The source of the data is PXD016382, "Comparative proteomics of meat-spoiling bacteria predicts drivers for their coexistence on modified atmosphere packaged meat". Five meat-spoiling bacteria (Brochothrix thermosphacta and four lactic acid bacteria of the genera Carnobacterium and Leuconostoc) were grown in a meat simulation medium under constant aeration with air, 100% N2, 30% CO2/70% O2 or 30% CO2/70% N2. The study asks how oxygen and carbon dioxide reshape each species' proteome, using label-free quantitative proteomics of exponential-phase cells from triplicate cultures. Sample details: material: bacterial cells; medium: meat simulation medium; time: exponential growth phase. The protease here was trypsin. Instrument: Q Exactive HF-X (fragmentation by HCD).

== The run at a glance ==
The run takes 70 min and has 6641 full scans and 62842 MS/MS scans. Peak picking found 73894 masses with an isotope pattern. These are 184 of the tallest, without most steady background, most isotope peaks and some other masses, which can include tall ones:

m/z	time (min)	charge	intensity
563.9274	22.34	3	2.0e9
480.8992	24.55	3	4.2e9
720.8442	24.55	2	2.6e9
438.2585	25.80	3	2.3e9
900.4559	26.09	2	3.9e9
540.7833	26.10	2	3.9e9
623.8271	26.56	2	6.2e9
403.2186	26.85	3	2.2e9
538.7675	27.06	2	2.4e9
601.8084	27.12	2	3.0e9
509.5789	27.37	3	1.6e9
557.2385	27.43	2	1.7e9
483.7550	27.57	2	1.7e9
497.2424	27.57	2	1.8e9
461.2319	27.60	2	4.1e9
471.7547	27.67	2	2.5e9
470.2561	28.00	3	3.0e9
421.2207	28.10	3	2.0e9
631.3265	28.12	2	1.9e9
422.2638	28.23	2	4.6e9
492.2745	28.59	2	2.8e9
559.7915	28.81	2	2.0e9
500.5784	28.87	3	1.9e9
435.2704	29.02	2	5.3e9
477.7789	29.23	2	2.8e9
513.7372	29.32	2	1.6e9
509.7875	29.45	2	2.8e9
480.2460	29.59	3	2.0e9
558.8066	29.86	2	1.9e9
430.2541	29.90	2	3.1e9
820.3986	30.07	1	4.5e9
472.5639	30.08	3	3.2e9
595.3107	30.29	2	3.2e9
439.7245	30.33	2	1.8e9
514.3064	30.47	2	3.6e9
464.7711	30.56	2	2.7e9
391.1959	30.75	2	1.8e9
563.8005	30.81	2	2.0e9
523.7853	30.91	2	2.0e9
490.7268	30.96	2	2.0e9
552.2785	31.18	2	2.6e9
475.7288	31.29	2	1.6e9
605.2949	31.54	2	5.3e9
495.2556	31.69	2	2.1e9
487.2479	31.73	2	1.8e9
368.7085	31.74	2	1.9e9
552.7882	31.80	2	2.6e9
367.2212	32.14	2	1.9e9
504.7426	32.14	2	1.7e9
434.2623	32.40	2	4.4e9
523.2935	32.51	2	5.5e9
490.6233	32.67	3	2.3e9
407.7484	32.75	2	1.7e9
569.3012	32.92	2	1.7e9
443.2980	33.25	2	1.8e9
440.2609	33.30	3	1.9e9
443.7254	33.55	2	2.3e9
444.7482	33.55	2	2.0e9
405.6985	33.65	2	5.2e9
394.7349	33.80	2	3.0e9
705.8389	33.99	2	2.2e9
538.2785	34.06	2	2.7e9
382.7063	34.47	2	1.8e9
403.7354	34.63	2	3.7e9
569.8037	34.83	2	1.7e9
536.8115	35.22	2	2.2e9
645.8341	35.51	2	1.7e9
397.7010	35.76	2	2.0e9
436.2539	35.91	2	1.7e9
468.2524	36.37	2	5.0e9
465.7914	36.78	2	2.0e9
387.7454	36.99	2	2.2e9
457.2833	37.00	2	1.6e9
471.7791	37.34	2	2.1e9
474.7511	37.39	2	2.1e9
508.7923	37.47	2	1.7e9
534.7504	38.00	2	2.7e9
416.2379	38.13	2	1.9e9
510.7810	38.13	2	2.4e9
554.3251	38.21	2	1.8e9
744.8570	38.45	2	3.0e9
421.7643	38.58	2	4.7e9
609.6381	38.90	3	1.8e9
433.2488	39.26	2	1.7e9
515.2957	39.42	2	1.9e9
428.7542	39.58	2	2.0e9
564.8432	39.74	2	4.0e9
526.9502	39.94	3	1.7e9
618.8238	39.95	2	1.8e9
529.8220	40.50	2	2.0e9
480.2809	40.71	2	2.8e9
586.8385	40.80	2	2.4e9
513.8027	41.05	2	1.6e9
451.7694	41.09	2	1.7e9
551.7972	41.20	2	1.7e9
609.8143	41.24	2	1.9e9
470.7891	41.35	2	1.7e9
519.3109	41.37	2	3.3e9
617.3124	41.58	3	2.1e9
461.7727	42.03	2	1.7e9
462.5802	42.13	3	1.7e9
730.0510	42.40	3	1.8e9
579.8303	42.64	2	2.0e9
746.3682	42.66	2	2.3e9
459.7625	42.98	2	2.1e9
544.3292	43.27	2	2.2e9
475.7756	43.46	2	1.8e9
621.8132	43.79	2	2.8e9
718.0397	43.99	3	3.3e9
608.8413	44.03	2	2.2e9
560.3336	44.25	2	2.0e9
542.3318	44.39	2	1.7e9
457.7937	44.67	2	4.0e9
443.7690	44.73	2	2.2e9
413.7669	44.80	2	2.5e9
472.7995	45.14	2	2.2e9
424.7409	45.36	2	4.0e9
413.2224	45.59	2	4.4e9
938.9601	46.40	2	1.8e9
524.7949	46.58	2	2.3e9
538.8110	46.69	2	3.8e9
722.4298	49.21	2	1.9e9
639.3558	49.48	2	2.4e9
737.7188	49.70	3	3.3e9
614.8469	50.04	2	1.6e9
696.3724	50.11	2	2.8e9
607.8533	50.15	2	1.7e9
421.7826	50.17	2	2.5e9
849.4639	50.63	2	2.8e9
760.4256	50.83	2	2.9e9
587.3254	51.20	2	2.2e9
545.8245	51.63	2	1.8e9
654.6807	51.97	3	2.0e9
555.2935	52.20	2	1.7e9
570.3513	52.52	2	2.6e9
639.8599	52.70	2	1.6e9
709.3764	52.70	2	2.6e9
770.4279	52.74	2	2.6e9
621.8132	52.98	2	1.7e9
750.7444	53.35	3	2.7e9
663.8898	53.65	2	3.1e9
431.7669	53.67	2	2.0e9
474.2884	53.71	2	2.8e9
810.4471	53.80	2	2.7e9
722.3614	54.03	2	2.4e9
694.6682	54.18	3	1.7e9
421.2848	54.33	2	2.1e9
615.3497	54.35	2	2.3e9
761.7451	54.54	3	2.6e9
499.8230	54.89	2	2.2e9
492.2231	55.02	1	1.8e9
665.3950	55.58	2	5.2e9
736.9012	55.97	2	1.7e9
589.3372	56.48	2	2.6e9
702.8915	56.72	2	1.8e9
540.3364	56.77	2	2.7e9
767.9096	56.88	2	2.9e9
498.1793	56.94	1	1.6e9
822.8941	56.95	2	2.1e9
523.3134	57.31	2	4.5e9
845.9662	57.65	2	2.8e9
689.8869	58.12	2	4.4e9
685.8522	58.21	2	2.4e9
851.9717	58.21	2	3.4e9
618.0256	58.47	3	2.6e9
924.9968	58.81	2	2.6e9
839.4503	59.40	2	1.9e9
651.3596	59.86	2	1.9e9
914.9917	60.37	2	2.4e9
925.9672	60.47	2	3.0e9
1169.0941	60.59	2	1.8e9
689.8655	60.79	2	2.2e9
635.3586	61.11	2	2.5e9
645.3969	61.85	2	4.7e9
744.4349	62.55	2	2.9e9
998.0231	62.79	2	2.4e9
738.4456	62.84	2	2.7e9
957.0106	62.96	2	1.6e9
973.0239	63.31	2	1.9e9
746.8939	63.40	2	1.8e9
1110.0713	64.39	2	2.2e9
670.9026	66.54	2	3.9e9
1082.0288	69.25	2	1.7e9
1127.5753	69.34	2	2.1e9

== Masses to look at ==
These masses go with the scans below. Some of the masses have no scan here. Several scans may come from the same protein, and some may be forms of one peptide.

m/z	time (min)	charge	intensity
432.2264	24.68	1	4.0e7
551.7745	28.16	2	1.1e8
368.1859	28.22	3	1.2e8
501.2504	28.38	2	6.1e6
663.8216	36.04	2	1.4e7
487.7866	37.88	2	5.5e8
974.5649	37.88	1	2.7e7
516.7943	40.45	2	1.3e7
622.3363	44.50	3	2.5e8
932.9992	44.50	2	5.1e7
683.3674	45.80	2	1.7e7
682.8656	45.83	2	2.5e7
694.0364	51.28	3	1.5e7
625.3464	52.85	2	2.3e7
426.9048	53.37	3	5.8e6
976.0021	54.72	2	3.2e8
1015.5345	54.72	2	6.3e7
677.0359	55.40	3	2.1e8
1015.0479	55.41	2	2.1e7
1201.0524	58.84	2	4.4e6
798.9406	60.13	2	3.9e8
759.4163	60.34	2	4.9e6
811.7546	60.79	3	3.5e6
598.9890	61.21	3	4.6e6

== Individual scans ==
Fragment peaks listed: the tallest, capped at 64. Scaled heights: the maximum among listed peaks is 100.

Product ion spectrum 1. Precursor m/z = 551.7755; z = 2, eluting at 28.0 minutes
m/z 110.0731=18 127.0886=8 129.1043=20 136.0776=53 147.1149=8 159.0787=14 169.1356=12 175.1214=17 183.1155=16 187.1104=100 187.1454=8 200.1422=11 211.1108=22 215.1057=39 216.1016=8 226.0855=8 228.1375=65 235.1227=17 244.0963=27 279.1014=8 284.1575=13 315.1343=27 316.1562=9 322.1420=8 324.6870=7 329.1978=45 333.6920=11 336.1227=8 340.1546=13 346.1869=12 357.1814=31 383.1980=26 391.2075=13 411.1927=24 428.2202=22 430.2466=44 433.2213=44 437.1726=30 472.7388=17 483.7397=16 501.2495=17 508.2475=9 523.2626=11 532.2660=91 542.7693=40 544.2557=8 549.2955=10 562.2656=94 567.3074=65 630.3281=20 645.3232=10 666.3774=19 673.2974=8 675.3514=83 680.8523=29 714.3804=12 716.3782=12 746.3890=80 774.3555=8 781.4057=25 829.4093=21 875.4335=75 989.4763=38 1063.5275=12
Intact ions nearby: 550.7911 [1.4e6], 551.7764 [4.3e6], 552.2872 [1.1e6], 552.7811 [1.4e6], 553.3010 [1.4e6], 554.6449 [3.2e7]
Likeliest peptide: TGYDVHTPGR
Reliability: 99%
Protein: Tagatose 1,6-diphosphate aldolase (lacD, A0AAW9JLI2)
Assignments: [(175.1214, "y1"), (329.1978, "y3"), (430.2466, "y4"), (567.3074, "y5"), (284.1575, "y5++"), (666.3774, "y6"), (333.6920, "y6++"), (781.4057, "y7"), (391.2075, "y7++"), (472.7388, "y8++"), (501.2495, "y9++"), (159.0787, "b2"), (322.1420, "b3"), (437.1726, "b4"), (673.2974, "b6"), (774.3555, "b7"), (549.2955, "y5-H2O"), (324.6870, "y6-H2O++"), (542.7693, "precursor-H2O++"), (336.1227, "internal GYD"), (110.0731, "imm(H)"), (136.0776, "imm(Y)")]
Likely also present: INEAIESGNR (2+, m/z 551.78): b2 228.1375, y3 346.1869, b3 357.1814, b4 428.2202, y4 433.2213, y5 562.2656, y6 675.3514, y7 746.3890, y8 875.4335, y9 989.4763

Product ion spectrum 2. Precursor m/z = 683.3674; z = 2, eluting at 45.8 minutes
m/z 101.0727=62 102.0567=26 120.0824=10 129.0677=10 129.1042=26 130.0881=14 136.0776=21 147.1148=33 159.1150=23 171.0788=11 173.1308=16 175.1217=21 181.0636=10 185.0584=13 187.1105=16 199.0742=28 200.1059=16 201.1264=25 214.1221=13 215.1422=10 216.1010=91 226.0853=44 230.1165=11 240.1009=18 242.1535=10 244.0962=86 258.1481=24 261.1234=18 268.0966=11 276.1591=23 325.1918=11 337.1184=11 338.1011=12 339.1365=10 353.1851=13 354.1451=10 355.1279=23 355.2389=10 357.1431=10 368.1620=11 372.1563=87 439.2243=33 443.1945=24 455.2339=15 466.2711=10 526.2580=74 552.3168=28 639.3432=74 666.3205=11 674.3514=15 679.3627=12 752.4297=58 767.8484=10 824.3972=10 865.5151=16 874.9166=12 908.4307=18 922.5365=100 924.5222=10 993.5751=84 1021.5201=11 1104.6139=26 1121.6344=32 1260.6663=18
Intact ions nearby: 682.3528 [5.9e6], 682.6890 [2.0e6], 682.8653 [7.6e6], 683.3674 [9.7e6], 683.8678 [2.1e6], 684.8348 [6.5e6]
Likeliest peptide: NEQAGLILSYEK picked at isotope +1
Reliability: 99%
Protein: Tagatose 1,6-diphosphate aldolase (lacD, A0AAW9JLI2)
Assignments: [(147.1148, "y1"), (276.1591, "y2"), (439.2243, "y3"), (526.2580, "y4"), (639.3432, "y5"), (752.4297, "y6"), (865.5151, "y7"), (922.5365, "y8"), (993.5751, "y9"), (1121.6344, "y10"), (244.0962, "b2"), (372.1563, "b3"), (443.1945, "b4"), (129.1042, "y1-H2O"), (130.0881, "y1-NH3"), (258.1481, "y2-H2O"), (1104.6139, "y10-NH3"), (552.3168, "y10-H2O++"), (226.0853, "b2-H2O"), (354.1451, "b3-H2O"), (355.1279, "b3-NH3"), (216.1010, "a2"), (674.3514, "precursor-NH3++"), (129.0677, "internal AG"), (173.1308, "internal LS-CO"), (200.1059, "internal QA"), (201.1264, "internal LS"), (242.1535, "internal AGL"), (355.2389, "internal AGLI"), (101.0727, "imm(Q)"), (102.0567, "imm(E)"), (136.0776, "imm(Y)")]

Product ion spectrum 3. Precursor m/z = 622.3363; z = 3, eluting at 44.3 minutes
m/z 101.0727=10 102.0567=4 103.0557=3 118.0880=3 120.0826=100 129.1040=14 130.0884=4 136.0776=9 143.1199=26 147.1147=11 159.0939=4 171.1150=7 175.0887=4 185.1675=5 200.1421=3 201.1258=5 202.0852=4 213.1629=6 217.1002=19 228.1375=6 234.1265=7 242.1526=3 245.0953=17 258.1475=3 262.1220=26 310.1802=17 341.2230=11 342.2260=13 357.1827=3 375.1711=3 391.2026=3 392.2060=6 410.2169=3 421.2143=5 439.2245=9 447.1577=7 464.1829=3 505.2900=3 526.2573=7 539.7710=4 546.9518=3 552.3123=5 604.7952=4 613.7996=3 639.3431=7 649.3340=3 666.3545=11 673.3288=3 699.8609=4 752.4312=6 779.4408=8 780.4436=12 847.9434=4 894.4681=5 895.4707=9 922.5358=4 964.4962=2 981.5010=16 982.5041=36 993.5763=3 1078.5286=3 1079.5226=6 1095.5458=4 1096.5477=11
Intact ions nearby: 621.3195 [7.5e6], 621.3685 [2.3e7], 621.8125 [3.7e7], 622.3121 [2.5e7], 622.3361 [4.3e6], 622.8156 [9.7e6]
Likeliest peptide: GISDKNEQAGLILSYEK
Reliability: 95%
Protein: Tagatose 1,6-diphosphate aldolase (lacD, A0AAW9JLI2)
Assignments: [(147.1147, "y1"), (439.2245, "y3"), (526.2573, "y4"), (639.3431, "y5"), (752.4312, "y6"), (922.5358, "y8"), (993.5763, "y9"), (847.9434, "y15++"), (171.1150, "b2"), (258.1475, "b3"), (129.1040, "y1-H2O"), (130.0884, "y1-NH3"), (421.2143, "y3-H2O"), (552.3123, "y10-H2O++"), (1096.5477, "b11-NH3"), (143.1199, "a2"), (242.1526, "internal AGL"), (101.0727, "imm(Q)"), (102.0567, "imm(E)"), (136.0776, "imm(Y)")]
Likely also present: FNSDINLEYK (2+, m/z 621.81): b2 262.1220, y2 310.1802, b4 464.1829, y5 666.3545, y6 779.4408, y7 894.4681, y8 981.5010, y9 1095.5458

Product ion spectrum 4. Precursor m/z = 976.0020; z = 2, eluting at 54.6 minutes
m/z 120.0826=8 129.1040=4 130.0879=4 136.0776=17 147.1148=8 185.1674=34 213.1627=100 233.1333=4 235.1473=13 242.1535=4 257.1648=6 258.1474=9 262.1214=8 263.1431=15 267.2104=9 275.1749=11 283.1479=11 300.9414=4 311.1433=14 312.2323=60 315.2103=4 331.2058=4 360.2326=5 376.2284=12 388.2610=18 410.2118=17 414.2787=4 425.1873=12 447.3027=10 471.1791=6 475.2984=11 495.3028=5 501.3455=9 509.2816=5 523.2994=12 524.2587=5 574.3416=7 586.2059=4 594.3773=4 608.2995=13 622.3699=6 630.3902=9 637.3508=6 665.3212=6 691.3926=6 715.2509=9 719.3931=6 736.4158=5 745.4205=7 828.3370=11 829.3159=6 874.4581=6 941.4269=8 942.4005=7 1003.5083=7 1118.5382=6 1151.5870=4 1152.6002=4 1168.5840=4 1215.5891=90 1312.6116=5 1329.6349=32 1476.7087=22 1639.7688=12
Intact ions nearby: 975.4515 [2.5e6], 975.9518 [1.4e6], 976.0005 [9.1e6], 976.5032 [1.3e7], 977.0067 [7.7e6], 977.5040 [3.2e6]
Likeliest peptide: VLVYFNPDEEDEIIQK
Reliability: 99%
Protein: Tagatose 1,6-diphosphate aldolase (lacD, A0AAW9JLI2)
Assignments: [(147.1148, "y1"), (275.1749, "y2"), (388.2610, "y3"), (501.3455, "y4"), (630.3902, "y5"), (745.4205, "y6"), (874.4581, "y7"), (1003.5083, "y8"), (1118.5382, "y9"), (1215.5891, "y10"), (608.2995, "y10++"), (1329.6349, "y11"), (665.3212, "y11++"), (1476.7087, "y12"), (1639.7688, "y13"), (213.1627, "b2"), (312.2323, "b3"), (475.2984, "b4"), (622.3699, "b5"), (736.4158, "b6"), (129.1040, "y1-H2O"), (130.0879, "y1-NH3"), (257.1648, "y2-H2O"), (258.1474, "y2-NH3"), (1312.6116, "y11-NH3"), (719.3931, "b6-NH3"), (185.1674, "a2"), (447.3027, "a4"), (594.3773, "a5"), (235.1473, "internal VY-CO"), (242.1535, "internal IQ"), (262.1214, "internal FN"), (263.1431, "internal VY"), (283.1479, "internal YF-CO"), (311.1433, "internal YF"), (376.2284, "internal LVY"), (410.2118, "internal VYF"), (425.1873, "internal YFN"), (471.1791, "internal PDEE"), (523.2994, "internal LVYF"), (524.2587, "internal VYFN"), (586.2059, "internal PDEED"), (715.2509, "internal PDEEDE"), (120.0826, "imm(F)"), (136.0776, "imm(Y)")]

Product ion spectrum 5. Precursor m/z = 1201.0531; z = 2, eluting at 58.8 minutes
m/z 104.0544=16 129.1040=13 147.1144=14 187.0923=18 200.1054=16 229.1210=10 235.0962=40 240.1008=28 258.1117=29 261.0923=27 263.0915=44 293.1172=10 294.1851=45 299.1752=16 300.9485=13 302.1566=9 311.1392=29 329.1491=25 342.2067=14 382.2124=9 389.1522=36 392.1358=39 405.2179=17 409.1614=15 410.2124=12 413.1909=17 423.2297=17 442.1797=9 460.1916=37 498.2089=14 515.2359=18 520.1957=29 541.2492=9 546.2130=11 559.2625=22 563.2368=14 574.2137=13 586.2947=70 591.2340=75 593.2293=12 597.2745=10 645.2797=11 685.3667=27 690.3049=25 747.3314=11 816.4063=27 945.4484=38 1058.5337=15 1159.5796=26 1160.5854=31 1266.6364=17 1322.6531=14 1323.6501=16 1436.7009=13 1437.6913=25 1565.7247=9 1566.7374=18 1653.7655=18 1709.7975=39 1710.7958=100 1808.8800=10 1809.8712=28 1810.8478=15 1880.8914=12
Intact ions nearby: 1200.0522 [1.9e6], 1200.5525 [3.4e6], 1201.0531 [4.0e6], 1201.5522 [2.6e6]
Likeliest peptide: MMEQAVGSENYTIEMVYEFK picked at isotope +2
Reliability: 70%
Could also be: MMEQAVGSEN(deam)YTIEMVYEFK picked at isotope +1, 30%
Protein: Tagatose 1,6-diphosphate aldolase (lacD, A0AAW9JLI2)
Assignments (top candidate): [(147.1144, "y1"), (294.1851, "y2"), (423.2297, "y3"), (586.2947, "y4"), (685.3667, "y5"), (816.4063, "y6"), (945.4484, "y7"), (1058.5337, "y8"), (1159.5796, "y9"), (1322.6531, "y10"), (1436.7009, "y11"), (1565.7247, "y12"), (1709.7975, "y14"), (1808.8800, "y15"), (263.0915, "b2"), (392.1358, "b3"), (520.1957, "b4"), (591.2340, "b5"), (690.3049, "b6"), (747.3314, "b7"), (129.1040, "y1-H2O"), (405.2179, "y3-H2O"), (574.2137, "b5-NH3"), (235.0962, "a2"), (563.2368, "a5"), (200.1054, "internal QA"), (240.1008, "internal EQ-H2O"), (258.1117, "internal EQ"), (261.0923, "internal ME"), (293.1172, "internal YE"), (299.1752, "internal QAV"), (311.1392, "internal EQA-H2O"), (329.1491, "internal EQA"), (389.1522, "internal MEQ"), (460.1916, "internal MEQA"), (104.0544, "imm(M)"), (1160.5854, "y9 M+1"), (1323.6501, "y10 M+1"), (1566.7374, "y12 M+1"), (1710.7958, "y14 M+1"), (1809.8712, "y15 M+1")]

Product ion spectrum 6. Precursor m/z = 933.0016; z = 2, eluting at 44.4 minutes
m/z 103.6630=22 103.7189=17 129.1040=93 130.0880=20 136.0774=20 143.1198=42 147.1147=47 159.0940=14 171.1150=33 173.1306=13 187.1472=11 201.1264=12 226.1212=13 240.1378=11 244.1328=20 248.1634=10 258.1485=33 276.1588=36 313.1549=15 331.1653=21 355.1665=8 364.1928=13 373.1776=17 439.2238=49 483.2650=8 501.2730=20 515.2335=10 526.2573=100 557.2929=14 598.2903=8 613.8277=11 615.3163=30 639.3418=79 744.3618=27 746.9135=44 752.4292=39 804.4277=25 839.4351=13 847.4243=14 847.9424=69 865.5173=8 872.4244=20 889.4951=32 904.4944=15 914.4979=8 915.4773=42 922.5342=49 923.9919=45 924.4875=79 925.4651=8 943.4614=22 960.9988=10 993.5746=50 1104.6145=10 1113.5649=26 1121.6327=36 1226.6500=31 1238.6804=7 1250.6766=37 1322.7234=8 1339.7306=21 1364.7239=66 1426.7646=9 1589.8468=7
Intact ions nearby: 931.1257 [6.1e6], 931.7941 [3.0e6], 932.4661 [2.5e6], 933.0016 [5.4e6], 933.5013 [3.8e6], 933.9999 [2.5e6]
The same neutral mass as scan 3, at another charge and at about the same time. Shared peaks include that scan's y1, y3, y4, y5, y6, y8, y9 and y15++.
Likeliest peptide: GISDKNEQAGLILSYEK
Reliability: 99%
Protein: Tagatose 1,6-diphosphate aldolase (lacD, A0AAW9JLI2)
Assignments: [(147.1147, "y1"), (276.1588, "y2"), (439.2238, "y3"), (526.2573, "y4"), (639.3418, "y5"), (752.4292, "y6"), (865.5173, "y7"), (922.5342, "y8"), (993.5746, "y9"), (1121.6327, "y10"), (1250.6766, "y11"), (1364.7239, "y12"), (746.9135, "y13++"), (804.4277, "y14++"), (847.9424, "y15++"), (904.4944, "y16++"), (171.1150, "b2"), (258.1485, "b3"), (373.1776, "b4"), (501.2730, "b5"), (615.3163, "b6"), (744.3618, "b7"), (872.4244, "b8"), (943.4614, "b9"), (1113.5649, "b11"), (557.2929, "b11++"), (1226.6500, "b12"), (613.8277, "b12++"), (1339.7306, "b13"), (1426.7646, "b14"), (1589.8468, "b15"), (129.1040, "y1-H2O"), (130.0880, "y1-NH3"), (1104.6145, "y10-NH3"), (839.4351, "y15-NH3++"), (240.1378, "b3-H2O"), (355.1665, "b4-H2O"), (483.2650, "b5-H2O"), (598.2903, "b6-NH3"), (1322.7234, "b13-NH3"), (143.1198, "a2"), (923.9919, "precursor-H2O++"), (924.4875, "precursor-NH3++"), (173.1306, "internal IS-CO"), (201.1264, "internal IS"), (244.1328, "internal DK"), (313.1549, "internal SDK-H2O"), (331.1653, "internal SDK"), (364.1928, "internal LSY"), (136.0774, "imm(Y)")]

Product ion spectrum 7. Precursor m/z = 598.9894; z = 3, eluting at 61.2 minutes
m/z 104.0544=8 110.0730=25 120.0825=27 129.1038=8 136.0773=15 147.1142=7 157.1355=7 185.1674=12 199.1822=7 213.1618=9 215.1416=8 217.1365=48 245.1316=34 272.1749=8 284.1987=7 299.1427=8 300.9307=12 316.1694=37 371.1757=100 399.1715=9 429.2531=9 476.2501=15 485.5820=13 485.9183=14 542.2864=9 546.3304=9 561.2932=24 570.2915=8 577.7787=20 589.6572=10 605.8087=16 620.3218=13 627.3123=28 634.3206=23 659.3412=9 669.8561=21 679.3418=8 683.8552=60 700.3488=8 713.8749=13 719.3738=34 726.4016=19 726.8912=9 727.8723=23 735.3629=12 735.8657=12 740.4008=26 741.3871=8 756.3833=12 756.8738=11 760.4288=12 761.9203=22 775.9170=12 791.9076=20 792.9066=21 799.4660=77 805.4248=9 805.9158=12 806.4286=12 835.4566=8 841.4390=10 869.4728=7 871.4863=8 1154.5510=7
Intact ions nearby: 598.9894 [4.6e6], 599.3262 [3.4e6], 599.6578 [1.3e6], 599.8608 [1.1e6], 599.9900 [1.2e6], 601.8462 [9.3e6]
Likeliest peptide: AIRNDGVTLSDYQSKK
Reliability: 40%
Could also be: something unlisted, 60%
Protein: Putative piscicolin 126 immunity protein PisI (pisI, Q93QD2), if the peptide is right
Assignments: [(147.1142, "y1"), (727.8723, "y13++"), (485.5820, "y13+++"), (805.9158, "y14++"), (570.2915, "b5"), (627.3123, "b6"), (726.4016, "b7"), (129.1038, "y1-H2O"), (476.2501, "y8-NH3++"), (157.1355, "a2"), (136.0773, "imm(Y)"), (485.9183, "y13+++ M+1")]

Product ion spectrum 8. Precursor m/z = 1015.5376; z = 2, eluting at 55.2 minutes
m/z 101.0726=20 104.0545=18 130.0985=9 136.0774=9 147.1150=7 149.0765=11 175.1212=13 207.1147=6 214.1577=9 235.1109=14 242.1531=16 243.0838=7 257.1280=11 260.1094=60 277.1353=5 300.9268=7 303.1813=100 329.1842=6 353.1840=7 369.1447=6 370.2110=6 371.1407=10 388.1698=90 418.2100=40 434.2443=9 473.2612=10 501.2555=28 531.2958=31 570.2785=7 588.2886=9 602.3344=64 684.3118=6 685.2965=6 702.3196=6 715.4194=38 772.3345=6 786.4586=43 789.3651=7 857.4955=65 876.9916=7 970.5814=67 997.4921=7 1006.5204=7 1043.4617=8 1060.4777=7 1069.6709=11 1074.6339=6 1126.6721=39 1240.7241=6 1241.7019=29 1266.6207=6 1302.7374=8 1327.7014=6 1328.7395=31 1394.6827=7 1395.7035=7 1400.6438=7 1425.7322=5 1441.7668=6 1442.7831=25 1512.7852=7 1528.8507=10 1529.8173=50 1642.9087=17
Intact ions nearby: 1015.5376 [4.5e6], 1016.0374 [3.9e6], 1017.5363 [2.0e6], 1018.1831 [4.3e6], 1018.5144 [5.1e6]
Likeliest peptide: MQQLSNSN(deam)GVIAALAIDQR
Reliability: 99%
Protein: Tagatose 1,6-diphosphate aldolase (lacD, A0AAW9JLI2)
Assignments: [(175.1212, "y1"), (303.1813, "y2"), (418.2100, "y3"), (531.2958, "y4"), (602.3344, "y5"), (715.4194, "y6"), (786.4586, "y7"), (857.4955, "y8"), (970.5814, "y9"), (1126.6721, "y11"), (1241.7019, "y12"), (1328.7395, "y13"), (1442.7831, "y14"), (1529.8173, "y15"), (1642.9087, "y16"), (260.1094, "b2"), (388.1698, "b3"), (501.2555, "b4"), (588.2886, "b5"), (789.3651, "b7"), (1060.4777, "b10"), (1512.7852, "y15-NH3"), (243.0838, "b2-NH3"), (371.1407, "b3-NH3"), (570.2785, "b5-H2O"), (772.3345, "b7-NH3"), (1043.4617, "b10-NH3"), (473.2612, "a4"), (1006.5204, "precursor-H2O++"), (214.1577, "internal QL-CO"), (242.1531, "internal QL"), (257.1280, "internal QQ"), (329.1842, "internal QLS"), (370.2110, "internal QQL"), (101.0726, "imm(Q)"), (104.0545, "imm(M)")]

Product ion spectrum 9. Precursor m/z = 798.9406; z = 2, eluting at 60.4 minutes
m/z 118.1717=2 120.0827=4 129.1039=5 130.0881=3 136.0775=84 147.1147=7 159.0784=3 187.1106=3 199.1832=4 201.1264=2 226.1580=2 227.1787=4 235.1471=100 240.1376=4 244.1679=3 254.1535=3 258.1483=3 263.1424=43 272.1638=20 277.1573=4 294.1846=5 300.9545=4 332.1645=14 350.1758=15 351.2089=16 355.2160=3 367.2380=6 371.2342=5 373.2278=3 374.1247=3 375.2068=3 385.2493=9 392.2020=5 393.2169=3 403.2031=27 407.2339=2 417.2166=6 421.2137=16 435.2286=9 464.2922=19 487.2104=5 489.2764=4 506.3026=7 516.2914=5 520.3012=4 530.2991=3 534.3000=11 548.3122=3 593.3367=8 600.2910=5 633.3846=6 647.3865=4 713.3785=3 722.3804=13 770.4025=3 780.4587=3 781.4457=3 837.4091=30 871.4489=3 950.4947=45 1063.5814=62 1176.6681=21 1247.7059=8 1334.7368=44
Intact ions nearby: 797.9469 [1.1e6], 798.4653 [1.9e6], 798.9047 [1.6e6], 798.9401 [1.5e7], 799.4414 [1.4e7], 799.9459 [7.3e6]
Likeliest peptide: YVSAILLDEELGFK
Reliability: 99%
Protein: Tagatose 1,6-diphosphate aldolase (lacD, A0AAW9JLI2)
Assignments: [(147.1147, "y1"), (294.1846, "y2"), (351.2089, "y3"), (464.2922, "y4"), (593.3367, "y5"), (722.3804, "y6"), (837.4091, "y7"), (950.4947, "y8"), (1063.5814, "y9"), (1176.6681, "y10"), (1247.7059, "y11"), (1334.7368, "y12"), (263.1424, "b2"), (350.1758, "b3"), (421.2137, "b4"), (534.3000, "b5"), (647.3865, "b6"), (129.1039, "y1-H2O"), (130.0881, "y1-NH3"), (277.1573, "y2-NH3"), (332.1645, "b3-H2O"), (403.2031, "b4-H2O"), (516.2914, "b5-H2O"), (235.1471, "a2"), (393.2169, "a4"), (506.3026, "a5"), (159.0784, "internal SA"), (187.1106, "internal VS"), (199.1832, "internal IL-CO"), (227.1787, "internal IL"), (240.1376, "internal VSA-H2O"), (254.1535, "internal SAI-H2O"), (258.1483, "internal VSA"), (272.1638, "internal SAI"), (371.2342, "internal VSAI"), (374.1247, "internal DEE"), (385.2493, "internal SAIL"), (487.2104, "internal LDEE"), (120.0827, "imm(F)"), (136.0775, "imm(Y)")]

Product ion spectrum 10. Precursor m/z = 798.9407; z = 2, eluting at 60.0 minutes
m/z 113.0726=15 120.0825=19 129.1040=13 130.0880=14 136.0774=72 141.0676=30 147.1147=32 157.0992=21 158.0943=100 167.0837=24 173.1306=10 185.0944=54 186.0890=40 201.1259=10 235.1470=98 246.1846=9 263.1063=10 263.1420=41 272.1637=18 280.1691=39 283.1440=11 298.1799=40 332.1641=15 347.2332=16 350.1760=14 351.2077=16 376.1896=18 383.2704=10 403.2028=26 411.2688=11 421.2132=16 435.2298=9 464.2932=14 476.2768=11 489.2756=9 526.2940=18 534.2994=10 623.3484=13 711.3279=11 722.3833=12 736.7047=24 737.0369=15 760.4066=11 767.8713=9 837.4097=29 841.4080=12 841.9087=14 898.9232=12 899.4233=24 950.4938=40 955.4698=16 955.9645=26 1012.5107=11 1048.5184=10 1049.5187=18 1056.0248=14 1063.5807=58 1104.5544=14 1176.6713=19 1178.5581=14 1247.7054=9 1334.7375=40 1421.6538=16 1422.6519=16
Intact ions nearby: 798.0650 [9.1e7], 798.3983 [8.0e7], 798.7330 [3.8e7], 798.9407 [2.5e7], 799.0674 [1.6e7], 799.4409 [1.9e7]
Same precursor as scan 9 and at about the same time. Shared peaks include scan 9's y4, y6, y7, y8, y9, y10, y11 and y12.
Likeliest peptide: YVSAILLDEELGFK
Reliability: 99%
Protein: Tagatose 1,6-diphosphate aldolase (lacD, A0AAW9JLI2)
Assignments: [(147.1147, "y1"), (351.2077, "y3"), (464.2932, "y4"), (722.3833, "y6"), (837.4097, "y7"), (950.4938, "y8"), (1063.5807, "y9"), (1176.6713, "y10"), (1247.7054, "y11"), (1334.7375, "y12"), (263.1420, "b2"), (350.1760, "b3"), (421.2132, "b4"), (534.2994, "b5"), (129.1040, "y1-H2O"), (130.0880, "y1-NH3"), (332.1641, "b3-H2O"), (403.2028, "b4-H2O"), (235.1470, "a2"), (272.1637, "internal SAI"), (120.0825, "imm(F)"), (136.0774, "imm(Y)")]

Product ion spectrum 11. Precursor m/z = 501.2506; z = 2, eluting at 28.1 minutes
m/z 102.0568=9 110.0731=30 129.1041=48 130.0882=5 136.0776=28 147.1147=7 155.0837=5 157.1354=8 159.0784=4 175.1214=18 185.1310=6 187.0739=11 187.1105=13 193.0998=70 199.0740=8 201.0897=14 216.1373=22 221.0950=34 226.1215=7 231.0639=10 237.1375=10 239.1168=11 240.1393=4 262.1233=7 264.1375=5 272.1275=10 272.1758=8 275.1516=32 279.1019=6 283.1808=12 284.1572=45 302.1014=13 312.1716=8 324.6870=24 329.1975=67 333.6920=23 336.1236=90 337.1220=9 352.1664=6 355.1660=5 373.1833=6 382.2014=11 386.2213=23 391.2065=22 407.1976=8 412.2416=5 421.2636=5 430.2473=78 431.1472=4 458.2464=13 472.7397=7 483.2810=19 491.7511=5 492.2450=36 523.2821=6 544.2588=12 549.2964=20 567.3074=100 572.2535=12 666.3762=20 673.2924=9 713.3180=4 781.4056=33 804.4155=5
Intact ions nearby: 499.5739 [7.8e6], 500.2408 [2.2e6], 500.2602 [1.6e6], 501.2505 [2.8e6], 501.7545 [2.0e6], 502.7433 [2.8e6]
Against scan 1, this peptide measures about 101.05 Da lighter. Recurring here: scan 1's y4, y5, y5++, y6, y6++, y7, y7++ and y8++. Shifted by that mass: scan 1's b3 to 221.0950 (b2 here), b4 to 336.1236 (b3 here), b6 to 572.2535 (b5 here).
Likeliest peptide: GYDVHTPGR
Reliability: 99%
Protein: Tagatose 1,6-diphosphate aldolase (lacD, A0AAW9JLI2)
Assignments: [(175.1214, "y1"), (329.1975, "y3"), (430.2473, "y4"), (567.3074, "y5"), (284.1572, "y5++"), (666.3762, "y6"), (333.6920, "y6++"), (781.4056, "y7"), (391.2065, "y7++"), (472.7397, "y8++"), (221.0950, "b2"), (336.1236, "b3"), (572.2535, "b5"), (312.1716, "y3-NH3"), (549.2964, "y5-H2O"), (275.1516, "y5-H2O++"), (324.6870, "y6-H2O++"), (382.2014, "y7-H2O++"), (193.0998, "a2"), (544.2588, "a5"), (492.2450, "precursor-H2O++"), (155.0837, "internal PG"), (237.1375, "internal VH"), (239.1168, "internal HT"), (279.1019, "internal YD"), (352.1664, "internal DVH"), (110.0731, "imm(H)"), (136.0776, "imm(Y)")]

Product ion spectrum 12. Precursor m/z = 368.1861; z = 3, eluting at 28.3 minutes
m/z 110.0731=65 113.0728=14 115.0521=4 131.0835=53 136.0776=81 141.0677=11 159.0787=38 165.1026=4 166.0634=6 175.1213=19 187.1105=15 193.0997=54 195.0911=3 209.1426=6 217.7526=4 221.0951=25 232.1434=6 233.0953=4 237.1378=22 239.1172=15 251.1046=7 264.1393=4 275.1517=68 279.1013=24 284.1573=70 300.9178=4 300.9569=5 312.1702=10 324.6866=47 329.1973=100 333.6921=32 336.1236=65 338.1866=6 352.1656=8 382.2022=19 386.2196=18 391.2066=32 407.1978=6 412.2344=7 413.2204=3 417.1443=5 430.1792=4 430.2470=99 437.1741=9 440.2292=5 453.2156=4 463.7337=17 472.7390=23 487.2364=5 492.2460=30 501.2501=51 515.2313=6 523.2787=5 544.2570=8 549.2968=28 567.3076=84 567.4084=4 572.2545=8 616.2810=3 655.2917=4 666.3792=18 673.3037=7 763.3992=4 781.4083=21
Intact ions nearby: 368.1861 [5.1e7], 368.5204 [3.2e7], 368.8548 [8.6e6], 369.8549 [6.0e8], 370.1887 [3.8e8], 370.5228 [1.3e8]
The same neutral mass as scan 1, in a different charge state and at about the same time. Shared peaks include that scan's y5, y5++, y6, y6++, y7, y7++, y8++ and y9++.
Likeliest peptide: TGYDVHTPGR
Reliability: 99%
Protein: Tagatose 1,6-diphosphate aldolase (lacD, A0AAW9JLI2)
Assignments: [(175.1213, "y1"), (232.1434, "y2"), (329.1973, "y3"), (165.1026, "y3++"), (430.2470, "y4"), (567.3076, "y5"), (284.1573, "y5++"), (666.3792, "y6"), (333.6921, "y6++"), (781.4083, "y7"), (391.2066, "y7++"), (472.7390, "y8++"), (501.2501, "y9++"), (159.0787, "b2"), (437.1741, "b4"), (673.3037, "b6"), (312.1702, "y3-NH3"), (412.2344, "y4-H2O"), (413.2204, "y4-NH3"), (549.2968, "y5-H2O"), (275.1517, "y5-H2O++"), (324.6866, "y6-H2O++"), (763.3992, "y7-H2O"), (382.2022, "y7-H2O++"), (463.7337, "y8-H2O++"), (492.2460, "y9-H2O++"), (141.0677, "b2-H2O"), (655.2917, "b6-H2O"), (131.0835, "a2"), (193.0997, "internal GY-CO"), (209.1426, "internal VH-CO"), (221.0951, "internal GY"), (237.1378, "internal VH"), (239.1172, "internal HT"), (251.1046, "internal YD-CO"), (279.1013, "internal YD"), (336.1236, "internal GYD"), (338.1866, "internal VHT"), (352.1656, "internal DVH"), (453.2156, "internal DVHT"), (515.2313, "internal YDVH"), (110.0731, "imm(H)"), (136.0776, "imm(Y)")]

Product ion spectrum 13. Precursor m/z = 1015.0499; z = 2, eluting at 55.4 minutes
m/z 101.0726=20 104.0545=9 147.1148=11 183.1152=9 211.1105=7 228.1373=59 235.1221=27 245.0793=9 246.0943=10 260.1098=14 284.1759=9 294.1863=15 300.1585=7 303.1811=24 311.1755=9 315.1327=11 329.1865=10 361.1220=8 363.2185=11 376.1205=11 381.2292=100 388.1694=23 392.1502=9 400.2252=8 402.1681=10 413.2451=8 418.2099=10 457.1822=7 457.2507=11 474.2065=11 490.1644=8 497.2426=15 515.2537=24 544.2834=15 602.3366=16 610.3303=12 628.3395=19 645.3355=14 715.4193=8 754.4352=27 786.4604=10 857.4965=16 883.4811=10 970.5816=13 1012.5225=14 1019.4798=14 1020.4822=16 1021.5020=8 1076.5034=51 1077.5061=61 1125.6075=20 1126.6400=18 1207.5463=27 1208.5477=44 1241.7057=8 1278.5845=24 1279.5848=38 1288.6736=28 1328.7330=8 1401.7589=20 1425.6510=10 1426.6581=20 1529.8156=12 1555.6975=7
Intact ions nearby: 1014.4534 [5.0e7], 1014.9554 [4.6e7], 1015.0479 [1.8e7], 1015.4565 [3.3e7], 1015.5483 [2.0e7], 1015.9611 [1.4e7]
Compared with scan 8, this peptide measures about 0.98 Da lighter. Shared peaks include that scan's b3, y2, y3, y5, y6, y7, y8 and y9.
Likeliest peptide: MQQLSNSNGVIAALAIDQR
Reliability: 90%
Protein: Tagatose 1,6-diphosphate aldolase (lacD, A0AAW9JLI2)
Assignments: [(303.1811, "y2"), (418.2099, "y3"), (602.3366, "y5"), (715.4193, "y6"), (786.4604, "y7"), (857.4965, "y8"), (970.5816, "y9"), (260.1098, "b2"), (388.1694, "b3"), (101.0726, "imm(Q)"), (104.0545, "imm(M)")]
Likely also present: LNMDEFAMGGSTETSYFK (2+, m/z 1014.45): y1 147.1148, b2 228.1373, y2 294.1863, y3 457.2507, b4 474.2065, y4 544.2834, y5 645.3355, y9 1019.4798, y10 1076.5034, y11 1207.5463, y12 1278.5845, y13 1425.6510

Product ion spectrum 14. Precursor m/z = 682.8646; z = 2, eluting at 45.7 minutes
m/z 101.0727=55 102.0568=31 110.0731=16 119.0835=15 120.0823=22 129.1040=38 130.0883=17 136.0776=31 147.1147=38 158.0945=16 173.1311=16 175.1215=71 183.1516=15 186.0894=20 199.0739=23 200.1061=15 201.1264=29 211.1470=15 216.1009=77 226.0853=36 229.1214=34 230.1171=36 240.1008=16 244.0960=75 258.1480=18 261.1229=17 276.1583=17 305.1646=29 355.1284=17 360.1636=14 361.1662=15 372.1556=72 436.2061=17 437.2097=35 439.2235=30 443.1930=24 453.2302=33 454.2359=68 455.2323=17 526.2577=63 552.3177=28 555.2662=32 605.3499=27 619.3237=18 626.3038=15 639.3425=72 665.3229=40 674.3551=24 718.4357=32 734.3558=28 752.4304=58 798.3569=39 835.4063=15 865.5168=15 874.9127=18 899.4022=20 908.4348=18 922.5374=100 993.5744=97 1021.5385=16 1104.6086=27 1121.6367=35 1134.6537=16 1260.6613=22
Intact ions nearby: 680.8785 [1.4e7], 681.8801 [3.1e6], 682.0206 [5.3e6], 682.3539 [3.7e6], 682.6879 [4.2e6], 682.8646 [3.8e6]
Relative to scan 3, this peptide measures about 500.27 Da lighter. The peaks in common include that scan's y1, y3, y4, y5, y6, y8 and y9.
Likeliest peptide: NEQAGLILSYEK
Reliability: 99%
Protein: Tagatose 1,6-diphosphate aldolase (lacD, A0AAW9JLI2)
Assignments: [(147.1147, "y1"), (276.1583, "y2"), (439.2235, "y3"), (526.2577, "y4"), (639.3425, "y5"), (752.4304, "y6"), (865.5168, "y7"), (922.5374, "y8"), (993.5744, "y9"), (1121.6367, "y10"), (244.0960, "b2"), (372.1556, "b3"), (443.1930, "b4"), (129.1040, "y1-H2O"), (130.0883, "y1-NH3"), (258.1480, "y2-H2O"), (1104.6086, "y10-NH3"), (552.3177, "y10-H2O++"), (226.0853, "b2-H2O"), (355.1284, "b3-NH3"), (216.1009, "a2"), (674.3551, "precursor-NH3++"), (173.1311, "internal LS-CO"), (200.1061, "internal QA"), (201.1264, "internal LS"), (101.0727, "imm(Q)"), (102.0568, "imm(E)"), (136.0776, "imm(Y)")]

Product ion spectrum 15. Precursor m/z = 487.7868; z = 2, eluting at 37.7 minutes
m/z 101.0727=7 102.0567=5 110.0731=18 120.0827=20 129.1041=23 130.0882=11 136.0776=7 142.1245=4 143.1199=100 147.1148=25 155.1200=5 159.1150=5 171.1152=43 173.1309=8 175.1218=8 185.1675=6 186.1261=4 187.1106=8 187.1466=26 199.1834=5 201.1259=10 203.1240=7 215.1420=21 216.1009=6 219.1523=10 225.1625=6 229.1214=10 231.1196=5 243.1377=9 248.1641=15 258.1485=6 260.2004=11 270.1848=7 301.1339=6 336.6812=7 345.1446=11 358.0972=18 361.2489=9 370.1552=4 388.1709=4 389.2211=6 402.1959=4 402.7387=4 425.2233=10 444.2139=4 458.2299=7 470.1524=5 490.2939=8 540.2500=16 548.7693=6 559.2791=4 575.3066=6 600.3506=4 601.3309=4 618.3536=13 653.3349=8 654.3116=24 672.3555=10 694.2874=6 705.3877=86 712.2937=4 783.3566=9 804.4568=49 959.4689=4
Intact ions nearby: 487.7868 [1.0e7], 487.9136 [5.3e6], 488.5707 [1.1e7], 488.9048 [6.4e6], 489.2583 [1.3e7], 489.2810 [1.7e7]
Likeliest peptide: GLVSQELTK
Reliability: 99%
Protein: Tagatose 1,6-diphosphate aldolase (lacD, A0AAW9JLI2)
Assignments: [(147.1148, "y1"), (248.1641, "y2"), (361.2489, "y3"), (490.2939, "y4"), (618.3536, "y5"), (705.3877, "y6"), (804.4568, "y7"), (171.1152, "b2"), (270.1848, "b3"), (129.1041, "y1-H2O"), (130.0882, "y1-NH3"), (601.3309, "y5-NH3"), (143.1199, "a2"), (159.1150, "internal VS-CO"), (187.1106, "internal VS"), (187.1466, "internal LT-CO"), (215.1420, "internal LT"), (216.1009, "internal SQ"), (243.1377, "internal EL"), (345.1446, "internal SQE"), (444.2139, "internal VSQE"), (458.2299, "internal SQEL"), (101.0727, "imm(Q)"), (102.0567, "imm(E)")]

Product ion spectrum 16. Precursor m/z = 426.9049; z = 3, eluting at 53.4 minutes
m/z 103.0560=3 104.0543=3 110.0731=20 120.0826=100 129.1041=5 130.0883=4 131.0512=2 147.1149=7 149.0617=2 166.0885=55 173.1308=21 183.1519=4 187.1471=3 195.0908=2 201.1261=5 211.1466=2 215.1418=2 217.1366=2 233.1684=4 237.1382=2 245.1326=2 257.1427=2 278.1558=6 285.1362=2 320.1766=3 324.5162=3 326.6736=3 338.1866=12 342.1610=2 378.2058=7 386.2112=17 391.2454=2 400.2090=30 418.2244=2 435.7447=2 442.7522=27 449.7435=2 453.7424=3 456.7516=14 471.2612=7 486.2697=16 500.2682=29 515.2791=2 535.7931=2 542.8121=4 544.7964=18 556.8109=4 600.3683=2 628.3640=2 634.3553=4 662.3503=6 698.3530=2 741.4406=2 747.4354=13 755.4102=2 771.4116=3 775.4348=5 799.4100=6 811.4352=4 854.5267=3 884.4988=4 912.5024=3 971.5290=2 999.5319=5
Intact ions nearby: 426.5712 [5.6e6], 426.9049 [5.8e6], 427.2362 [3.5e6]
Likeliest peptide: unidentified

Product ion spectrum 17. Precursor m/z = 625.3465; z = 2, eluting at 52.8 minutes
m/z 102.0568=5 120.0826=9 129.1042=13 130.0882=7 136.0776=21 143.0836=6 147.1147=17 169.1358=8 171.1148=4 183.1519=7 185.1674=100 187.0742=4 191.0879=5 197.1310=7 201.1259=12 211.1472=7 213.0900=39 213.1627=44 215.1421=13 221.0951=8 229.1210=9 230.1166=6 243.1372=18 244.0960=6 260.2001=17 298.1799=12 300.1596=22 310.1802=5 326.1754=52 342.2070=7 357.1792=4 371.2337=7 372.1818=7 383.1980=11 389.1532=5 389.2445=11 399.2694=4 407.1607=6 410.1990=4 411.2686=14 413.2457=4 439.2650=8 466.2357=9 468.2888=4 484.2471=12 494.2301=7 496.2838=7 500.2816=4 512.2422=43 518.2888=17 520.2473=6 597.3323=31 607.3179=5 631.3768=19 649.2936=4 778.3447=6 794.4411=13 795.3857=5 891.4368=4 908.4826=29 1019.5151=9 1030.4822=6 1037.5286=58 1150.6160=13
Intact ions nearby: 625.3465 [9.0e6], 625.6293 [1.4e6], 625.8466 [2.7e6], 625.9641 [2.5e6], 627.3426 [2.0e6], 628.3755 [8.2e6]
Likeliest peptide: VLENYLEELK
Reliability: 99%
Protein: Putative piscicolin 126 immunity protein PisI (pisI, Q93QD2)
Assignments: [(147.1147, "y1"), (260.2001, "y2"), (389.2445, "y3"), (518.2888, "y4"), (631.3768, "y5"), (794.4411, "y6"), (908.4826, "y7"), (1037.5286, "y8"), (1150.6160, "y9"), (213.1627, "b2"), (342.2070, "b3"), (129.1042, "y1-H2O"), (130.0882, "y1-NH3"), (371.2337, "y3-H2O"), (500.2816, "y4-H2O"), (1019.5151, "y8-H2O"), (185.1674, "a2"), (215.1421, "internal LE-CO"), (243.1372, "internal LE"), (244.0960, "internal EN"), (357.1792, "internal LEN"), (372.1818, "internal LEE"), (389.1532, "internal ENY-H2O"), (407.1607, "internal ENY"), (520.2473, "internal LENY"), (102.0568, "imm(E)"), (136.0776, "imm(Y)")]

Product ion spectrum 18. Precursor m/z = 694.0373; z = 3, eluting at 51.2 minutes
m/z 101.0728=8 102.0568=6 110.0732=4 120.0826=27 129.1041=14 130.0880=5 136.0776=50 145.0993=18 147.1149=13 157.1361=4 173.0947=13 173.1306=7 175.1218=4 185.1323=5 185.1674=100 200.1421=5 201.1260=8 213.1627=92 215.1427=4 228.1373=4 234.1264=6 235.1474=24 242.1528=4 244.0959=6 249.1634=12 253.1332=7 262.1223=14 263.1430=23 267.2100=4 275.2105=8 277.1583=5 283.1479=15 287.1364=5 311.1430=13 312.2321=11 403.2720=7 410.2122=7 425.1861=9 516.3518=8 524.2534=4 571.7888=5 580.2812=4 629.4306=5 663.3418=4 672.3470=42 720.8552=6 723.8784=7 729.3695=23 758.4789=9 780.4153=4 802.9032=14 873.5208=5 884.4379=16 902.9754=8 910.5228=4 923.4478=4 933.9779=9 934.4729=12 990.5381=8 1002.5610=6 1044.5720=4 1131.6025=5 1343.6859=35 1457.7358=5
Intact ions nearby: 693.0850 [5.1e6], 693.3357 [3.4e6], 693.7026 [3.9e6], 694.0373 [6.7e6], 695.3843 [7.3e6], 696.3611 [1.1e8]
Likeliest peptide: VLVYFNPDEEDEIIQKK picked at isotope +1
Reliability: 99%
Protein: Tagatose 1,6-diphosphate aldolase (lacD, A0AAW9JLI2)
Assignments: [(147.1149, "y1"), (275.2105, "y2"), (403.2720, "y3"), (516.3518, "y4"), (873.5208, "y7"), (1002.5610, "y8"), (1131.6025, "y9"), (1343.6859, "y11"), (672.3470, "y11++"), (1457.7358, "y12"), (729.3695, "y12++"), (802.9032, "y13++"), (884.4379, "y14++"), (933.9779, "y15++"), (213.1627, "b2"), (312.2321, "b3"), (129.1041, "y1-H2O"), (130.0880, "y1-NH3"), (663.3418, "y11-H2O++"), (720.8552, "y12-NH3++"), (185.1674, "a2"), (234.1264, "internal FN-CO"), (235.1474, "internal VY-CO"), (242.1528, "internal IQ"), (262.1223, "internal FN"), (263.1430, "internal VY"), (283.1479, "internal YF-CO"), (311.1430, "internal YF"), (410.2122, "internal VYF"), (425.1861, "internal YFN"), (524.2534, "internal VYFN"), (101.0728, "imm(Q)"), (102.0568, "imm(E)"), (120.0826, "imm(F)"), (136.0776, "imm(Y)"), (934.4729, "y15++ M+1")]

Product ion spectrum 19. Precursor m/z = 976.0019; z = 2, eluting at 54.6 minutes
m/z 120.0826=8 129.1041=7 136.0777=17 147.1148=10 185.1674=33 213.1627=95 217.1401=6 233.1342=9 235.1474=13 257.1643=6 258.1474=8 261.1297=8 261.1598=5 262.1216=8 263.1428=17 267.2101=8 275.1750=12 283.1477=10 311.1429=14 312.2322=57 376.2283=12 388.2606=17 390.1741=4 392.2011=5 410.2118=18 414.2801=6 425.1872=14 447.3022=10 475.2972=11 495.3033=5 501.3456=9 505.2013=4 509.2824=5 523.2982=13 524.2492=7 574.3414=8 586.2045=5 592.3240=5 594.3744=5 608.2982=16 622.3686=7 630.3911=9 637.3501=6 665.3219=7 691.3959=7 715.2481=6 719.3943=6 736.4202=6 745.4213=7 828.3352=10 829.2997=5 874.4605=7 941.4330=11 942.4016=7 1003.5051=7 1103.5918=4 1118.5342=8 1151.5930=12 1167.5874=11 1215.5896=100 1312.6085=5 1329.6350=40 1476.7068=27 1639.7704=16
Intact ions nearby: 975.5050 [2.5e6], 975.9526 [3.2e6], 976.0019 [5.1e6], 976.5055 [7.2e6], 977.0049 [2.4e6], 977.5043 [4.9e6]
Same precursor as scan 4 and at about the same time. The peaks in common include scan 4's y8, y9, y10, y10++, y11, y11++, y12 and y13.
Likeliest peptide: VLVYFNPDEEDEIIQK
Reliability: 99%
Protein: Tagatose 1,6-diphosphate aldolase (lacD, A0AAW9JLI2)
Assignments: [(147.1148, "y1"), (275.1750, "y2"), (388.2606, "y3"), (501.3456, "y4"), (630.3911, "y5"), (745.4213, "y6"), (874.4605, "y7"), (1003.5051, "y8"), (1118.5342, "y9"), (1215.5896, "y10"), (608.2982, "y10++"), (1329.6350, "y11"), (665.3219, "y11++"), (1476.7068, "y12"), (1639.7704, "y13"), (213.1627, "b2"), (312.2322, "b3"), (475.2972, "b4"), (622.3686, "b5"), (129.1041, "y1-H2O"), (257.1643, "y2-H2O"), (258.1474, "y2-NH3"), (1312.6085, "y11-NH3"), (185.1674, "a2"), (447.3022, "a4"), (594.3744, "a5"), (235.1474, "internal VY-CO"), (262.1216, "internal FN"), (263.1428, "internal VY"), (283.1477, "internal YF-CO"), (311.1429, "internal YF"), (376.2283, "internal LVY"), (410.2118, "internal VYF"), (425.1872, "internal YFN"), (523.2982, "internal LVYF"), (586.2045, "internal PDEED"), (715.2481, "internal PDEEDE"), (120.0826, "imm(F)"), (136.0777, "imm(Y)")]

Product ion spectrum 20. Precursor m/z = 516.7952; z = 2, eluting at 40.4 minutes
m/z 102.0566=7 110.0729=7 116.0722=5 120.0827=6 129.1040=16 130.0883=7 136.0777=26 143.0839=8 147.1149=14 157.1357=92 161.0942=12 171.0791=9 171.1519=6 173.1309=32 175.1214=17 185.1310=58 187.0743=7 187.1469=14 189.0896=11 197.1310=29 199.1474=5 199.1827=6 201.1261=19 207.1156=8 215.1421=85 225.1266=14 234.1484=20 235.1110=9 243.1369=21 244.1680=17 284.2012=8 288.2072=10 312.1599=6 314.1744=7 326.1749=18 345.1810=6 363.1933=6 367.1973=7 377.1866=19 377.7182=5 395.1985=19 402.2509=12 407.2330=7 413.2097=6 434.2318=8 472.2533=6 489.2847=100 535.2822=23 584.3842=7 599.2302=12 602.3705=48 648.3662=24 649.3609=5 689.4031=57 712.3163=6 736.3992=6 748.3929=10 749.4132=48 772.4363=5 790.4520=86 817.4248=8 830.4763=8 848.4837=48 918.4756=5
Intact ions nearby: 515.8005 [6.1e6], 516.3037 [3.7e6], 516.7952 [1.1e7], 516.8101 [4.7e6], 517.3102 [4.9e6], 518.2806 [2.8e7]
Likeliest peptide: ELTSISNIR
Reliability: 99%
Protein: Putative piscicolin 126 immunity protein PisI (pisI, Q93QD2)
Assignments: [(175.1214, "y1"), (288.2072, "y2"), (402.2509, "y3"), (489.2847, "y4"), (602.3705, "y5"), (689.4031, "y6"), (790.4520, "y7"), (243.1369, "b2"), (472.2533, "y4-NH3"), (772.4363, "y7-H2O"), (225.1266, "b2-H2O"), (326.1749, "b3-H2O"), (413.2097, "b4-H2O"), (102.0566, "a1"), (215.1421, "a2")]
Likely also present: AIVTLTAESK (2+, m/z 516.81): y1 147.1149, b2 185.1310, y2 234.1484, b3 284.2012, y3 363.1933, y4 434.2318, y5 535.2822, y6 648.3662, y7 749.4132, y8 848.4837

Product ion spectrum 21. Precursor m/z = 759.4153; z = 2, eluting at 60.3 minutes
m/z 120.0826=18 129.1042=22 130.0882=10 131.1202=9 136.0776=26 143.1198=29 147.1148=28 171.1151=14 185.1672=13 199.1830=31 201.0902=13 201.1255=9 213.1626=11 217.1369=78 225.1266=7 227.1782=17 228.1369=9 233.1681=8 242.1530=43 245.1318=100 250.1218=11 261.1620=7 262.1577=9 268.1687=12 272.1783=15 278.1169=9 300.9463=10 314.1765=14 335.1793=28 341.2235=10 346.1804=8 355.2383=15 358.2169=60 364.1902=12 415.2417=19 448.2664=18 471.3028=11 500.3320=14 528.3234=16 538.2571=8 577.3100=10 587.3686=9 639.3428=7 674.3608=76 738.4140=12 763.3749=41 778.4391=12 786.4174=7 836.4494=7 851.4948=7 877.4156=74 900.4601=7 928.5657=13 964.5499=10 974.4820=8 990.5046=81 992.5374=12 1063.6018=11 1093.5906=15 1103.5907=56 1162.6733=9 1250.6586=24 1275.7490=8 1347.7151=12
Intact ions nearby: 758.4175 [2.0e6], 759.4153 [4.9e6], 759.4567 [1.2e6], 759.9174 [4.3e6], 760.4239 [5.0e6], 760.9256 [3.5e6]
Likeliest peptide: GLPFLLNGEEIGMK
Reliability: 99%
Protein: Alpha-glucosidase (RAK27_08045, A0AAW9K5S9)
Assignments: [(147.1148, "y1"), (335.1793, "y3"), (448.2664, "y4"), (577.3100, "y5"), (763.3749, "y7"), (877.4156, "y8"), (990.5046, "y9"), (1103.5907, "y10"), (1250.6586, "y11"), (1347.7151, "y12"), (674.3608, "y12++"), (171.1151, "b2"), (268.1687, "b3"), (415.2417, "b4"), (528.3234, "b5"), (129.1042, "y1-H2O"), (130.0882, "y1-NH3"), (143.1198, "a2"), (500.3320, "a5"), (199.1830, "internal LL-CO"), (217.1369, "internal PF-CO"), (227.1782, "internal LL"), (228.1369, "internal LN"), (233.1681, "internal FL-CO"), (245.1318, "internal PF"), (261.1620, "internal FL"), (341.2235, "internal LLN"), (358.2169, "internal LPF"), (471.3028, "internal LPFL"), (120.0826, "imm(F)")]

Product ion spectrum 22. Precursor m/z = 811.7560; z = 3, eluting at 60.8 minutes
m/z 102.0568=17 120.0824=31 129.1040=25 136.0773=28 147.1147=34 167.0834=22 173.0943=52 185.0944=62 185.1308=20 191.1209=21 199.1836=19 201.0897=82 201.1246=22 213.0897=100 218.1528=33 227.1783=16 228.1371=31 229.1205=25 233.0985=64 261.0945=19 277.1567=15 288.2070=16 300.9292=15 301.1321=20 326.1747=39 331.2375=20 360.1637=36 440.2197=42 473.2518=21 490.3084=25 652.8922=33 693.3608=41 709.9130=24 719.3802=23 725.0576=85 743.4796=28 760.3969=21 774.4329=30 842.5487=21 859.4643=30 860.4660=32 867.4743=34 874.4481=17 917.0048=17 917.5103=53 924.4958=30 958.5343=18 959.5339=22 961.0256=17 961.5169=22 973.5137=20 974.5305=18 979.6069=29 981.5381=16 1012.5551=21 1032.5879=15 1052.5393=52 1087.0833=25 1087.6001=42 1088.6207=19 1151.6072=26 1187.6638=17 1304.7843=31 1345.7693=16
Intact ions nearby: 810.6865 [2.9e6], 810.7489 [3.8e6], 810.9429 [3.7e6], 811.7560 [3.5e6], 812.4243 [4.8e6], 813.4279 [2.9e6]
Likeliest peptide: EMPDLNWENPEVHVALLDIAK
Reliability: 99%
Protein: Alpha-glucosidase (RAK27_08045, A0AAW9K5S9)
Assignments: [(147.1147, "y1"), (218.1528, "y2"), (331.2375, "y3"), (743.4796, "y7"), (842.5487, "y8"), (979.6069, "y9"), (490.3084, "y9++"), (1304.7843, "y12"), (652.8922, "y12++"), (709.9130, "y13++"), (774.4329, "y14++"), (867.4743, "y15++"), (924.4958, "y16++"), (1087.0833, "y19++"), (725.0576, "y19+++"), (261.0945, "b2"), (129.1040, "y1-H2O"), (201.1246, "y2-NH3"), (102.0568, "a1"), (233.0985, "a2"), (326.1747, "internal PDL"), (440.2197, "internal PDLN")]
Likely also present: DIMLVGDIYTNLEK (2+, m/z 812.43): b2 229.1205, b3 360.1637, b4 473.2518, y9 1052.5393, y10 1151.6072

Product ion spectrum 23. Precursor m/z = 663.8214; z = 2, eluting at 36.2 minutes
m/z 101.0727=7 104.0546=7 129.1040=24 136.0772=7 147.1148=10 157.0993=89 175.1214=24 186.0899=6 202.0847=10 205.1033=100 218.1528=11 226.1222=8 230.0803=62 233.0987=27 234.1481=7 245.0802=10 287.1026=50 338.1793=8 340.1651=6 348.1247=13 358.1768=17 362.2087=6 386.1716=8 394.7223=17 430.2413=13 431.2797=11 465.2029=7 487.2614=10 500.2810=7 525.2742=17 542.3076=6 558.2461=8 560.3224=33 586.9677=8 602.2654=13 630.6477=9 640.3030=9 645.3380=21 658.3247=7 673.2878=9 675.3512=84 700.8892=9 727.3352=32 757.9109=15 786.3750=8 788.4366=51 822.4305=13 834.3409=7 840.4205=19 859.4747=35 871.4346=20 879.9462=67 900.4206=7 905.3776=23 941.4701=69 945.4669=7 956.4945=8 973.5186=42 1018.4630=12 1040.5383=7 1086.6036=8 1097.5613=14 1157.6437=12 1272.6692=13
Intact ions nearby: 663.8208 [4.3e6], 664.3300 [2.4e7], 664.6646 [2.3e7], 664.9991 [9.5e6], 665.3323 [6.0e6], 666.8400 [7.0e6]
Likeliest peptide: NDGVTLSDYQSK
Reliability: 99%
Protein: Putative piscicolin 126 immunity protein PisI (pisI, Q93QD2)
Assignments: [(147.1148, "y1"), (234.1481, "y2"), (362.2087, "y3"), (525.2742, "y4"), (640.3030, "y5"), (727.3352, "y6"), (840.4205, "y7"), (941.4701, "y8"), (1040.5383, "y9"), (1097.5613, "y10"), (230.0803, "b2"), (287.1026, "b3"), (386.1716, "b4"), (129.1040, "y1-H2O"), (202.0847, "a2"), (358.1768, "a4"), (101.0727, "imm(Q)"), (136.0772, "imm(Y)")]
Likely also present: TMDENKDALNALDEQKR (3+, m/z 664.33): y1 175.1214, b2 233.0987, b3 348.1247, y3 431.2797, y4 560.3224, y5 675.3512, y6 788.4366, b7 834.3409, y7 859.4747, b8 905.3776, y8 973.5186, b9 1018.4630, y9 1086.6036, y10 1157.6437, y11 1272.6692

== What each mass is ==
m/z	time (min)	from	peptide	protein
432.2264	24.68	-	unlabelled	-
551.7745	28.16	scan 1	TGYDVHTPGR	lacD
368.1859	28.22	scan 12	TGYDVHTPGR	lacD
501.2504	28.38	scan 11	GYDVHTPGR	lacD
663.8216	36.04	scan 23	NDGVTLSDYQSK	pisI
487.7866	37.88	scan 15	GLVSQELTK	lacD
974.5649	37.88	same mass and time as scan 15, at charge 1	GLVSQELTK	lacD
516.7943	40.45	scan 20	ELTSISNIR	pisI
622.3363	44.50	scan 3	GISDKNEQAGLILSYEK	lacD
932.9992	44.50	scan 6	GISDKNEQAGLILSYEK	lacD
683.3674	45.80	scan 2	NEQAGLILSYEK picked at isotope +1	lacD
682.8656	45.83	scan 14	NEQAGLILSYEK	lacD
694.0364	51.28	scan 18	VLVYFNPDEEDEIIQKK picked at isotope +1	lacD
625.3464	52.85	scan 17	VLENYLEELK	pisI
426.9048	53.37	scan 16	unlabelled	-
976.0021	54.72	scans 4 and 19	VLVYFNPDEEDEIIQK	lacD
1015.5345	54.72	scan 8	MQQLSNSN(deam)GVIAALAIDQR	lacD
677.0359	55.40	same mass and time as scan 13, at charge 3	MQQLSNSNGVIAALAIDQR	lacD
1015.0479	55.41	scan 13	MQQLSNSNGVIAALAIDQR	lacD
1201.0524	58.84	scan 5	MMEQAVGSENYTIEMVYEFK picked at isotope +2 (uncertain)	lacD
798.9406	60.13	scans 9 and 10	YVSAILLDEELGFK	lacD
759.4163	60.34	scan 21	GLPFLLNGEEIGMK	Alpha-glucosidase (A0AAW9K5S9)
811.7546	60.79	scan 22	EMPDLNWENPEVHVALLDIAK	Alpha-glucosidase (A0AAW9K5S9)
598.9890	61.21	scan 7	AIRNDGVTLSDYQSKK (only a guess)	pisI, if the peptide is right

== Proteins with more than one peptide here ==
- Scans 1, 2, 3, 4, 5, 6, 8, 9, 10, 11, 12, 13, 14, 15, 18 and 19: 10 peptides of Tagatose 1,6-diphosphate aldolase (lacD, A0AAW9JLI2). These scans cover residues 14-32, 38-107 and 130-146 of its 347 residues.
- Scans 17, 20 and 23: 3 peptides of Putative piscicolin 126 immunity protein PisI (pisI, Q93QD2). These scans cover residues 40-49, 72-83 and 87-95 of its 98 residues. Scan 7 may belong here too.
- Scans 21 and 22: 2 peptides of Alpha-glucosidase (RAK27_08045, A0AAW9K5S9). These scans cover residues 169-189 and 370-383 of its 565 residues.